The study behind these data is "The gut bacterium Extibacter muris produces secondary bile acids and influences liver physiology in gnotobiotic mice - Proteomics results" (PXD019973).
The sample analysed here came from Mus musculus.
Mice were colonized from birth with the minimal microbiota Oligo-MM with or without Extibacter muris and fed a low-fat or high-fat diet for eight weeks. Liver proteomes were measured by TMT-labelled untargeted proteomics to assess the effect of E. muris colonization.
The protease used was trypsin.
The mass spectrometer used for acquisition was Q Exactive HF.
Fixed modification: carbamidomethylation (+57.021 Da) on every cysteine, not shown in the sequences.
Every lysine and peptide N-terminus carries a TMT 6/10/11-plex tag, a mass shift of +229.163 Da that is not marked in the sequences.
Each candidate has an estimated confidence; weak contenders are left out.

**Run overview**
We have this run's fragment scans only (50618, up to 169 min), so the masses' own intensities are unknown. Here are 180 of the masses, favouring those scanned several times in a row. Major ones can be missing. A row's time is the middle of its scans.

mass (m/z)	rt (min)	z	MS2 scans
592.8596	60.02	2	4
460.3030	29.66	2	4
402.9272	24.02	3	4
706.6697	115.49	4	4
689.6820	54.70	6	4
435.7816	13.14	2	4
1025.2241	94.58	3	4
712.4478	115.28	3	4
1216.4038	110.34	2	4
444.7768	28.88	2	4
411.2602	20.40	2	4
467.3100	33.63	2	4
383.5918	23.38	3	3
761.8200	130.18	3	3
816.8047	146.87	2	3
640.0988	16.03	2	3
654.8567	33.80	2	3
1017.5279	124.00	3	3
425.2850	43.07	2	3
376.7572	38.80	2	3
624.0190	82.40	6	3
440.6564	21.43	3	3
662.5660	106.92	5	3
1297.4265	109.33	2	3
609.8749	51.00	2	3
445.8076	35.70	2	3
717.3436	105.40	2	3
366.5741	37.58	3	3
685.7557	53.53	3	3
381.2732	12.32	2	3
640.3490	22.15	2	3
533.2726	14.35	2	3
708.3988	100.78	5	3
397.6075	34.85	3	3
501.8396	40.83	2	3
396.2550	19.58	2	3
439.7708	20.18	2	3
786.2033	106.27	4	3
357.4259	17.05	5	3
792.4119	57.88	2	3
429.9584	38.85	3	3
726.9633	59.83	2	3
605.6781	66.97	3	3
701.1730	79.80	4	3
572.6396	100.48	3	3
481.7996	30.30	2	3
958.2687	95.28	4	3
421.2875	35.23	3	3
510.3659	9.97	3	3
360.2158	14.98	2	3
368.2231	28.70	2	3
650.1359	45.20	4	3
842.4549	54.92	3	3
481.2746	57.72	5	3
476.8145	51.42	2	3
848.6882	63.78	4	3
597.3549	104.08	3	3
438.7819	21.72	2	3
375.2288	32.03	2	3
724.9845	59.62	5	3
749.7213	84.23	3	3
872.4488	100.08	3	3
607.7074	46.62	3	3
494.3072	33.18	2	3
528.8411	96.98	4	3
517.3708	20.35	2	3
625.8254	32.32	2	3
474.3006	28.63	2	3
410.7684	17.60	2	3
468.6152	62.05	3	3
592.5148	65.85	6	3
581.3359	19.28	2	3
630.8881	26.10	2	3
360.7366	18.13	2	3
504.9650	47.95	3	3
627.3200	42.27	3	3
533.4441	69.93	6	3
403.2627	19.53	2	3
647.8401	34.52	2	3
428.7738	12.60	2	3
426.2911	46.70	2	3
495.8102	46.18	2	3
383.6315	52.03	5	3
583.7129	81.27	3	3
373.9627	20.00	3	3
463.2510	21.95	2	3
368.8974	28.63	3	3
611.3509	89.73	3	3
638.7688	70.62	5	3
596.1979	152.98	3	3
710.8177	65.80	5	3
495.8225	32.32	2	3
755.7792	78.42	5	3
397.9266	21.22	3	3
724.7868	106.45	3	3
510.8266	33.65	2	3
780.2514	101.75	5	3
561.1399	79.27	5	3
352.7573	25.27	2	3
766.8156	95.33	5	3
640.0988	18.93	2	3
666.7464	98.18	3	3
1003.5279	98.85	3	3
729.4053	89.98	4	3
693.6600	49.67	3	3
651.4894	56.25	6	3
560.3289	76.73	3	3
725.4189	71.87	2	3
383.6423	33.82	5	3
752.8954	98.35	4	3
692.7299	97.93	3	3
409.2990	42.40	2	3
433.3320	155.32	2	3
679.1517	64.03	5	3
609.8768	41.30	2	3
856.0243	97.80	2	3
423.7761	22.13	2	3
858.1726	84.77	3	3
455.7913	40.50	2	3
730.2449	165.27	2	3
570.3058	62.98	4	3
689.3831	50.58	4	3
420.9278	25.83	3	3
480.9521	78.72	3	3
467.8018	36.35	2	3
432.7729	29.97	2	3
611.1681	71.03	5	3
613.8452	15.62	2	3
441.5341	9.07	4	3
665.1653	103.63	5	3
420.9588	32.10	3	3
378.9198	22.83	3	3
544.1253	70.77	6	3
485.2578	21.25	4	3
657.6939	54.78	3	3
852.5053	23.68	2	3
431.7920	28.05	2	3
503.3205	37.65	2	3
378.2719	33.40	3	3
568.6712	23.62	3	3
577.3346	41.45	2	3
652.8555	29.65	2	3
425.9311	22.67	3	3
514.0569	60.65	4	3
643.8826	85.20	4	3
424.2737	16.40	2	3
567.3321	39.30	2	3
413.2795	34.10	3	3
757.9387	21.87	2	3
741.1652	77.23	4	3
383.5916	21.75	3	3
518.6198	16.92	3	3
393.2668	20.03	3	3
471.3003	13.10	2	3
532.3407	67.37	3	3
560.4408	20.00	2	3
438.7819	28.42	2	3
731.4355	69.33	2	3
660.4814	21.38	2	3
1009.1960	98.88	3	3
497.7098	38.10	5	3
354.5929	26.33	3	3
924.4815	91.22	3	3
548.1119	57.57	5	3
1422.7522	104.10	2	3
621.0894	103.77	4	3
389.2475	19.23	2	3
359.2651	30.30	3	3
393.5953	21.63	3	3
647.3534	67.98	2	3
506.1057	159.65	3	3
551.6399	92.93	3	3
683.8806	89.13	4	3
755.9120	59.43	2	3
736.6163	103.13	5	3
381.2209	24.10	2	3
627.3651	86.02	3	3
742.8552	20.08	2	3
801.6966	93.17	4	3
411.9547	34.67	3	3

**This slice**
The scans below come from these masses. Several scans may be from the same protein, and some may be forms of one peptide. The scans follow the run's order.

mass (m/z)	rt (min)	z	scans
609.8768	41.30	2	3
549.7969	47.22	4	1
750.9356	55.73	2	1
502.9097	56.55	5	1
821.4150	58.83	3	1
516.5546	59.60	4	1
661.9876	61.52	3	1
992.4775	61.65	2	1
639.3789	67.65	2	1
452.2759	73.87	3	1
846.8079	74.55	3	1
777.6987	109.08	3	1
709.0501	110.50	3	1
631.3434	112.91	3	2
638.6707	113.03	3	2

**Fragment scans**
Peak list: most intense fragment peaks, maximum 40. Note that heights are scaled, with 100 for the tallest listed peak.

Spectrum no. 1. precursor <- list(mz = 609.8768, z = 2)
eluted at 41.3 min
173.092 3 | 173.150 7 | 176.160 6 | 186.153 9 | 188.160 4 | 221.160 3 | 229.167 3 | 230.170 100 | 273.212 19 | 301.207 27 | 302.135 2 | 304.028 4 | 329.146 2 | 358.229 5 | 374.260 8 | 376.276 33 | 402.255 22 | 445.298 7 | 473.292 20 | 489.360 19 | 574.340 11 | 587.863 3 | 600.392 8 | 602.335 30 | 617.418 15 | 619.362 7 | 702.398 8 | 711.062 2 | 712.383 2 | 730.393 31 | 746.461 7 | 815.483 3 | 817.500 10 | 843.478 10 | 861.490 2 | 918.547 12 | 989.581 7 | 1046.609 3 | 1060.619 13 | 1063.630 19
Possible identities:
1) ATAEQLK: 0.99
Protein: Albumin (Alb, P07724)
What each peak is: 376.276: y1, 489.360: y2, 617.418: y3, 746.461: y4, 817.500: y5, 918.547: y6, 301.207: b1, 402.255: b2, 473.292: b3, 602.335: b4, 730.393: b5, 843.478: b6, 600.392: y3-NH3, 712.383: b5-H2O, 273.212: a1, 374.260: a2, 445.298: a3, 574.340: a4, 702.398: a5, 815.483: a6, 173.092: int TA, 302.135: int TAE, 329.146: int AEQ, 230.170: whole tag

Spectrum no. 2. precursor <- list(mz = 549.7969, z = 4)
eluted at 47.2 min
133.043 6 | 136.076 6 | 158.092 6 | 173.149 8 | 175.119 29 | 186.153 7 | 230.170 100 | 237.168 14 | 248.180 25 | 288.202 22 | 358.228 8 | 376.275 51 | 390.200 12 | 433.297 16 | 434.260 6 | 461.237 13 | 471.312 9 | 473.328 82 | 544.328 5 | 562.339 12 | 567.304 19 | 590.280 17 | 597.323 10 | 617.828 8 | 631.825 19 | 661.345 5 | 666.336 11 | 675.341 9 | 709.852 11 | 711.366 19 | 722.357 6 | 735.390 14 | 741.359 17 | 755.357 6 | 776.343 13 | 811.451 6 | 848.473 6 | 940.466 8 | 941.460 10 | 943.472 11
Possible identities:
1) CAEADKESCLTPK: 0.99
Protein: Albumin (Alb, P07724)
What each peak is: 376.275: y1, 473.328: y2, 237.168: y2^2, 390.200: b1, 461.237: b2, 590.280: b3, 776.343: b5, 567.304: b6^2, 631.825: b7^2, 675.341: b8^2, 755.357: b9^2, 666.336: b8-H2O^2, 544.328: int ADK, 133.043: immonium C(cam), 230.170: whole tag

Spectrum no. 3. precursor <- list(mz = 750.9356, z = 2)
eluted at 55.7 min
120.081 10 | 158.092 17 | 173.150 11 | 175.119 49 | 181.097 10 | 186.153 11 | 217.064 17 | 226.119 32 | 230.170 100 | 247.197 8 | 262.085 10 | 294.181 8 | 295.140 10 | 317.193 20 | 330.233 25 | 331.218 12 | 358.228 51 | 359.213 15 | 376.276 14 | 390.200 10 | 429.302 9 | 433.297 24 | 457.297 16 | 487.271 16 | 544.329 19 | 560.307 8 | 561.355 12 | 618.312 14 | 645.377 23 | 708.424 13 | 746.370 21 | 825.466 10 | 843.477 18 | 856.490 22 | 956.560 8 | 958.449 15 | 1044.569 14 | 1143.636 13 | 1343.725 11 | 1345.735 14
Possible identities:
1) QVSTPTLVEAAR: 0.99
Protein: Albumin (Alb, P07724)
What each peak is: 175.119: y1, 317.193: y3, 856.490: y8, 1044.569: y10, 1143.636: y11, 358.228: b1, 457.297: b2, 544.329: b3, 645.377: b4, 843.477: b6, 956.560: b7, 158.092: y1-NH3, 825.466: b6-H2O, 330.233: a1, 429.302: a2, 230.170: whole tag

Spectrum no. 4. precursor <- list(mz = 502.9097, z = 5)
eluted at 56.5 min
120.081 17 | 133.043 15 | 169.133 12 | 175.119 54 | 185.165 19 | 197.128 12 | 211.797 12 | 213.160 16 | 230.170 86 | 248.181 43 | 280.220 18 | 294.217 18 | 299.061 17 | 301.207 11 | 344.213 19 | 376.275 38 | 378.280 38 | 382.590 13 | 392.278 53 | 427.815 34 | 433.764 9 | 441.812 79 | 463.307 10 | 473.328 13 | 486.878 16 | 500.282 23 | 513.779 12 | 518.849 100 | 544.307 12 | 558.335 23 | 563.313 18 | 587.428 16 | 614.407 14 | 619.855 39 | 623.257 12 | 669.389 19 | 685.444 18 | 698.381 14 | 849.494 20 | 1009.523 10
Possible identities:
1) KPVVPGHVLVCPLRPVER: 0.99
Protein: Bis(5'-adenosyl)-triphosphatase (Fhit, O89106)
What each peak is: 175.119: y1, 500.282: y4, 433.764: y7^2, 513.779: y8^2, 563.313: y9^2, 619.855: y10^2, 669.389: y11^2, 587.428: b1, 294.217: b1^2, 392.278: b3^2, 441.812: b4^2, 518.849: b6^2, 849.494: y7-NH3, 1009.523: y8-NH3, 169.133: int PV-CO, 185.165: int VL-CO, 197.128: int PV, 213.160: int VL, 133.043: immonium C(cam), 230.170: whole tag

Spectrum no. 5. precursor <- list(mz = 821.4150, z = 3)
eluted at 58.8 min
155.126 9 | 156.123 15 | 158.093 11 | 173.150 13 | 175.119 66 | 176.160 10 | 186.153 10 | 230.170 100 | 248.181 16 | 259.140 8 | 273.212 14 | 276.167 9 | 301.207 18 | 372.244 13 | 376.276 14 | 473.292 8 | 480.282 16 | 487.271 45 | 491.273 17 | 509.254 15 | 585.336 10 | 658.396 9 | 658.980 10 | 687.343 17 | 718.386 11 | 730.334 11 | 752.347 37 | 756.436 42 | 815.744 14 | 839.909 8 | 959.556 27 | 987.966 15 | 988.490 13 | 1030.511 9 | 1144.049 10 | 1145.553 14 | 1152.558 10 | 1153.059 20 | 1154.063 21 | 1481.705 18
Possible identities:
1) AADKDTCFSTEGPNLVTR plus a sodium ion in place of a proton (+21.982 Da), site not determined: 0.40
Protein: Albumin (Alb, P07724), if the peptide is right
What each peak is: 175.119: y1, 276.167: y2, 756.436: y7, 1481.705: y13, 988.490: y15^2, 301.207: b1, 372.244: b2, 487.271: b3, 491.273: b5^2, 987.966: b14^2, 158.093: y1-NH3, 259.140: y2-NH3, 585.336: y5-NH3, 273.212: a1, 815.744: parent-NH3^3, 473.292: int DK, 230.170: whole tag

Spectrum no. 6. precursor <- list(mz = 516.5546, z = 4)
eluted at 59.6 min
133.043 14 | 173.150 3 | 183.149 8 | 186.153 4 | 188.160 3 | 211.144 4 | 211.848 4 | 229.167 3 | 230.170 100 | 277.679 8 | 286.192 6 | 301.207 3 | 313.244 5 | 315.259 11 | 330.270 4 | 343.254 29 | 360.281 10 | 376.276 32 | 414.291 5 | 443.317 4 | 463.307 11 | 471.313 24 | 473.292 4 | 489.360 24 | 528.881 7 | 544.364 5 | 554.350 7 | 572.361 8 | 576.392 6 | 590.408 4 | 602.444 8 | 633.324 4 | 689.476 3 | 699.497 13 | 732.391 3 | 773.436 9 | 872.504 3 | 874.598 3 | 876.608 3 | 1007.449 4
Possible identities:
1) LQTCCDKPLLK: 0.99
Protein: Albumin (Alb, P07724)
What each peak is: 376.276: y1, 489.360: y2, 602.444: y3, 699.497: y4, 528.881: y5^2, 343.254: b1, 471.313: b2, 572.361: b3, 732.391: b4, 1007.449: b6, 554.350: b3-H2O, 315.259: a1, 443.317: a2, 544.364: a3, 183.149: int PL-CO, 211.144: int PL, 473.292: int DK, 633.324: int CDK, 133.043: immonium C(cam), 230.170: whole tag

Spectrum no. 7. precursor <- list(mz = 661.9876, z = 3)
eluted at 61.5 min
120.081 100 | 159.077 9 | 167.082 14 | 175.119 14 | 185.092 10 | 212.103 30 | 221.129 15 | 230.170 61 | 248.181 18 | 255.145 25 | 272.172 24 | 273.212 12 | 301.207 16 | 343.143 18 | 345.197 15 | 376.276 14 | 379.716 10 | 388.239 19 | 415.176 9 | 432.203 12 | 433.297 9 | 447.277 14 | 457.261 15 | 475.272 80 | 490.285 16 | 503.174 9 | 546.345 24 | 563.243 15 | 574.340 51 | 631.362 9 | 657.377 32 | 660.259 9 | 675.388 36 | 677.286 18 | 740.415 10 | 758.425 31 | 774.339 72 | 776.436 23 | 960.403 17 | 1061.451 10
Possible identities:
1) ASSVTTFTGEPNMCPR: 0.99
Protein: Cysteine-rich protein 2 (Crip2, Q9DCT8)
What each peak is: 175.119: y1, 272.172: y2, 432.203: y3, 563.243: y4, 677.286: y5, 774.339: y6, 960.403: y8, 1061.451: y9, 301.207: b1, 388.239: b2, 475.272: b3, 574.340: b4, 675.388: b5, 776.436: b6, 255.145: y2-NH3, 415.176: y3-NH3, 660.259: y5-NH3, 457.261: b3-H2O, 657.377: b5-H2O, 758.425: b6-H2O, 273.212: a1, 447.277: a3, 546.345: a4, 159.077: int TG, 212.103: int PN, 343.143: int PNM, 503.174: int PNMC, 120.081: immonium F, 230.170: whole tag

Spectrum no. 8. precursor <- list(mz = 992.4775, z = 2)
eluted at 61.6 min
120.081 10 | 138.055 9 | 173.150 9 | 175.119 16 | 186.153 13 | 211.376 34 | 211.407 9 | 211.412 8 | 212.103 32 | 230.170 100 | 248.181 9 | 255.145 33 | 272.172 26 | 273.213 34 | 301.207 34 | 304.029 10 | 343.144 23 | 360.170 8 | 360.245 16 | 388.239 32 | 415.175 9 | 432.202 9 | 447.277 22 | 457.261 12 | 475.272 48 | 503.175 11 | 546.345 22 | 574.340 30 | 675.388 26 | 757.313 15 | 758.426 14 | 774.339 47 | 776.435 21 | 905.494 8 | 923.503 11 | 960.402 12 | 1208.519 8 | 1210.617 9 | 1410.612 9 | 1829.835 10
The same neutral mass as scan 7, in a different charge state and at about the same time. Shared peaks include scan 7's b4, b5, b6, y1, y2, y3, y6 and y8.
Possible identities:
1) ASSVTTFTGEPNMCPR: 0.99
Protein: Cysteine-rich protein 2 (Crip2, Q9DCT8)
What each peak is: 175.119: y1, 272.172: y2, 432.202: y3, 774.339: y6, 960.402: y8, 1208.519: y10, 1410.612: y12, 301.207: b1, 388.239: b2, 475.272: b3, 574.340: b4, 675.388: b5, 776.435: b6, 923.503: b7, 1210.617: b10, 255.145: y2-NH3, 415.175: y3-NH3, 757.313: y6-NH3, 457.261: b3-H2O, 758.426: b6-H2O, 905.494: b7-H2O, 273.213: a1, 360.245: a2, 447.277: a3, 546.345: a4, 212.103: int PN, 343.144: int PNM, 503.175: int PNMC, 120.081: immonium F, 230.170: whole tag

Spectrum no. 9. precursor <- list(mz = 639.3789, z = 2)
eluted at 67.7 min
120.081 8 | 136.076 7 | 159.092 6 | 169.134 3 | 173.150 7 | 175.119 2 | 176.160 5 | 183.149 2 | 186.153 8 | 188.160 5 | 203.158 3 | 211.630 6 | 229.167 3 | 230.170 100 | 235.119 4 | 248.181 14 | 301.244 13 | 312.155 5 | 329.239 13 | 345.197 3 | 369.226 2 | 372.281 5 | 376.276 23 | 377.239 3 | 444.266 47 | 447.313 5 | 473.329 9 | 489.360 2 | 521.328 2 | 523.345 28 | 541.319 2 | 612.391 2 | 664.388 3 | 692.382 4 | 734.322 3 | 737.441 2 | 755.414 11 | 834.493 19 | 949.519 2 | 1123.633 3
Possible identities:
1) DVPTYPK: 0.90
Protein: High affinity cGMP-specific 3',5'-cyclic phosphodiesterase 9A (Pde9a, O70628)
What each peak is: 376.276: y1, 473.329: y2, 737.441: y4, 369.226: y4^2, 834.493: y5, 345.197: b1, 444.266: b2, 541.319: b3, 136.076: immonium Y, 230.170: whole tag

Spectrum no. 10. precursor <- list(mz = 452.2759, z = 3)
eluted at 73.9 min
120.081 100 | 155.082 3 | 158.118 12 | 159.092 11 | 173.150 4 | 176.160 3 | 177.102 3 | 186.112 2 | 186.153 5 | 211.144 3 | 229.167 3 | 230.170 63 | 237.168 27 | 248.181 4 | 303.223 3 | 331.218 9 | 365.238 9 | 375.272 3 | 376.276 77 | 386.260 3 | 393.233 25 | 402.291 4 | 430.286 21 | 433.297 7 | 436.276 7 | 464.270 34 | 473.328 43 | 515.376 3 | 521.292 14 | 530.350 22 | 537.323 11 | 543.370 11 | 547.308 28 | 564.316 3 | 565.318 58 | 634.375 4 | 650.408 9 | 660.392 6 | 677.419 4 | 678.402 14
Possible identities:
1) YATLFGPK: 0.99
Protein: Cysteine-rich protein 2 (Crip2, Q9DCT8)
What each peak is: 376.276: y1, 473.328: y2, 237.168: y2^2, 530.350: y3, 677.419: y4, 393.233: b1, 464.270: b2, 565.318: b3, 678.402: b4, 547.308: b3-H2O, 660.392: b4-H2O, 365.238: a1, 436.276: a2, 537.323: a3, 650.408: a4, 155.082: int GP, 120.081: immonium F, 230.170: whole tag

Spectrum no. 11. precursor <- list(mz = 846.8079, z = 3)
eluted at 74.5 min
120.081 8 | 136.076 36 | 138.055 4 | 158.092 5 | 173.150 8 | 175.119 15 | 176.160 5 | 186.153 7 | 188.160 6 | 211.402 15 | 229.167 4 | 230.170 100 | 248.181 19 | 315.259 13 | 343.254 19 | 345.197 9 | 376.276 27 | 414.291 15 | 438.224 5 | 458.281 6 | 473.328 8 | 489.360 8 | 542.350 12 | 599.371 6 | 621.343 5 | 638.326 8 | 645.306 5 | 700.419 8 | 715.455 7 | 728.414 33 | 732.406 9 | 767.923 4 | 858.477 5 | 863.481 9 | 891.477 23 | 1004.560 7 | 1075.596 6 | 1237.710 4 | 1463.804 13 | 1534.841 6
Possible identities:
1) LAQGEYIAPEKIENVYSR: 0.99
Protein: Long-chain-fatty-acid--CoA ligase 5 (Acsl5, Q8JZR0)
What each peak is: 175.119: y1, 638.326: y5, 1237.710: y8, 1463.804: y10, 732.406: y10^2, 1534.841: y11, 767.923: y11^2, 343.254: b1, 414.291: b2, 542.350: b3, 599.371: b4, 728.414: b5, 891.477: b6, 1004.560: b7, 1075.596: b8, 158.092: y1-NH3, 315.259: a1, 700.419: a5, 863.481: a6, 136.076: immonium Y, 230.170: whole tag

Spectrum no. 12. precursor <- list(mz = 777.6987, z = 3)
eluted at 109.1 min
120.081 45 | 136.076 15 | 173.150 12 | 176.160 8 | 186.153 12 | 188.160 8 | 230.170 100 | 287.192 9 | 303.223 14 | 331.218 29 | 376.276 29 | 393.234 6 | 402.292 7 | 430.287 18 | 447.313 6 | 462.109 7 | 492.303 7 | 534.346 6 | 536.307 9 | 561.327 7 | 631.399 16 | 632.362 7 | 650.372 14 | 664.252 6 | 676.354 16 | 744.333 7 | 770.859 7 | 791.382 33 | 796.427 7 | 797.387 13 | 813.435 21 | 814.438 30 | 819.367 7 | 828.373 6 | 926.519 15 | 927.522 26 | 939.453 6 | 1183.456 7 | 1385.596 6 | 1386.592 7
Possible identities:
1) TVMDDFAQFLDTCCK with a sodium ion in place of a proton (+21.982 Da); the site is not settled: 0.90
Protein: Albumin (Alb, P07724)
What each peak is: 376.276: y1, 536.307: y2, 797.387: y4, 770.859: y10^2, 828.373: y11^2, 331.218: b1, 430.287: b2, 561.327: b3, 676.354: b4, 791.382: b5, 819.367: y11-H2O^2, 303.223: a1, 402.292: a2, 120.081: immonium F, 230.170: whole tag

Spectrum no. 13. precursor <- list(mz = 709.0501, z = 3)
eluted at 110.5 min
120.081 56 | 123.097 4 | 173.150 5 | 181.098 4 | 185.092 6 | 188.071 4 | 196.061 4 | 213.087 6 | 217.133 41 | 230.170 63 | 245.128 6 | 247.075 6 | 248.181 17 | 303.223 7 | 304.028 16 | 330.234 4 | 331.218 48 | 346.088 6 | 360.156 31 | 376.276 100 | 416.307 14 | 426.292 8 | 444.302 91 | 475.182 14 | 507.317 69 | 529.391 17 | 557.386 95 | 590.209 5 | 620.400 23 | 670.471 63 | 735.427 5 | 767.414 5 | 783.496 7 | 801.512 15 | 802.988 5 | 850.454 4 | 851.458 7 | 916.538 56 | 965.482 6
Possible identities:
1) TIILMDPFDDDLMK: 0.99
Protein: Long-chain-fatty-acid--CoA ligase 5 (Acsl5, Q8JZR0)
What each peak is: 376.276: y1, 507.317: y2, 620.400: y3, 735.427: y4, 850.454: y5, 965.482: y6, 331.218: b1, 444.302: b2, 557.386: b3, 670.471: b4, 801.512: b5, 916.538: b6, 426.292: b2-H2O, 783.496: b5-H2O, 303.223: a1, 416.307: a2, 529.391: a3, 185.092: int DP-CO, 213.087: int DP, 217.133: int PF-CO, 245.128: int PF, 247.075: int MD, 346.088: int DDD, 360.156: int LMD, 475.182: int DPFD, 590.209: int PFDDD, 120.081: immonium F, 230.170: whole tag

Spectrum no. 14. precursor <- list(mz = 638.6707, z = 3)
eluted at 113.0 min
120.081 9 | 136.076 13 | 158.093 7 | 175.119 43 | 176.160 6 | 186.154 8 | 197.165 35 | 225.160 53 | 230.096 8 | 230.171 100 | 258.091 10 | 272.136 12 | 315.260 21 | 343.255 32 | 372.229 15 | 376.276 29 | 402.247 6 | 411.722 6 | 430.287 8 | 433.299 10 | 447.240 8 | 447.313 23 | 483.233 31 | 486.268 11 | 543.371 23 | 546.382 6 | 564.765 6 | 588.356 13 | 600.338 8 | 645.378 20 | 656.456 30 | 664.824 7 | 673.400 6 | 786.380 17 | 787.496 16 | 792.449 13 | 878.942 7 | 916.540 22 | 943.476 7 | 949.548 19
Possible identities:
1) LPCVEDYLSAILNR plus a sodium ion in place of a proton (+21.982 Da), site not determined: 0.40
Protein: Albumin (Alb, P07724), if the peptide is right
What each peak is: 175.119: y1, 402.247: y3, 673.400: y6, 949.548: y8, 786.380: y13^2, 343.255: b1, 600.338: b3, 158.093: y1-NH3, 272.136: y2-NH3, 315.260: a1, 136.076: immonium Y, 230.171: whole tag

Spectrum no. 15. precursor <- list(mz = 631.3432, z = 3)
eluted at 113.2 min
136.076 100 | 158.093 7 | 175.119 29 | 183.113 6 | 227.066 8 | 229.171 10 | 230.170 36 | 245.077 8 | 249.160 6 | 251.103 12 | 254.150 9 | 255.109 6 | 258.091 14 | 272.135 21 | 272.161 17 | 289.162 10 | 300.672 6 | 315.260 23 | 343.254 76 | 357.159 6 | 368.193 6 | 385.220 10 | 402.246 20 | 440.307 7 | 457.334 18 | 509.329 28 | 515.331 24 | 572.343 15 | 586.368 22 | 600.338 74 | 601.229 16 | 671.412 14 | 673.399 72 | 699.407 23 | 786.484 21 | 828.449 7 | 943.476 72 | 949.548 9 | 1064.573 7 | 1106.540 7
Possible identities:
1) LPCVEDYLSAILNR: 0.99
Protein: Albumin (Alb, P07724)
What each peak is: 175.119: y1, 289.162: y2, 402.246: y3, 515.331: y4, 586.368: y5, 673.399: y6, 786.484: y7, 949.548: y8, 1064.573: y9, 343.254: b1, 440.307: b2, 600.338: b3, 699.407: b4, 828.449: b5, 943.476: b6, 1106.540: b7, 158.093: y1-NH3, 272.135: y2-NH3, 385.220: y3-NH3, 315.260: a1, 572.343: a3, 671.412: a4, 227.066: int ED-H2O, 245.077: int ED, 254.150: int LSA-H2O, 258.091: int PC, 272.161: int LSA, 357.159: int PCV, 601.229: int PCVED, 136.076: immonium Y, 230.170: whole tag

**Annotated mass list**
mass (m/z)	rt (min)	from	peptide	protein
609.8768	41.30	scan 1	ATAEQLK	Alb
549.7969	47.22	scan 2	CAEADKESCLTPK	Alb
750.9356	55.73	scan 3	QVSTPTLVEAAR	Alb
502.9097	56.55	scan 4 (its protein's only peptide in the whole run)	KPVVPGHVLVCPLRPVER	Fhit (rests on one peptide)
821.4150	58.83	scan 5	AADKDTCFSTEGPNLVTR with a sodium ion in place of a proton (+21.982 Da) (unlocalised) (only a guess)	Alb, if the peptide is right
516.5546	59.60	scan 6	LQTCCDKPLLK	Alb
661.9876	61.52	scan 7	ASSVTTFTGEPNMCPR	Crip2
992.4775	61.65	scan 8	ASSVTTFTGEPNMCPR	Crip2
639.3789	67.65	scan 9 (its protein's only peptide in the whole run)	DVPTYPK	Pde9a (rests on one peptide)
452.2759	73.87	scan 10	YATLFGPK	Crip2
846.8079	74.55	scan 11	LAQGEYIAPEKIENVYSR	Acsl5
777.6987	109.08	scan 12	TVMDDFAQFLDTCCK, carrying a sodium ion in place of a proton (+21.982 Da) at an undetermined site	Alb
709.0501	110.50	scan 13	TIILMDPFDDDLMK	Acsl5
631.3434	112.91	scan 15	LPCVEDYLSAILNR	Alb
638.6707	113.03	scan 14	LPCVEDYLSAILNR with a sodium ion in place of a proton (+21.982 Da); the site is not settled (only a guess)	Alb, if the peptide is right

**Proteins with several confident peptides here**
- Scans 1, 2, 3, 6, 12 and 15: 6 peptides of Albumin (Alb, P07724). These scans cover residues 193-205, 299-309, 441-452, 470-483 and 563-584 of its 608 residues. Scans 5 and 14 may belong here too.
- Scans 7, 8 and 10: 2 peptides of Cysteine-rich protein 2 (Crip2, Q9DCT8). These scans cover residues 58-65 and 113-128 of its 208 residues.
- Scans 11 and 13: 2 peptides of Long-chain-fatty-acid--CoA ligase 5 (Acsl5, Q8JZR0). These scans cover residues 208-221 and 547-564 of its 683 residues.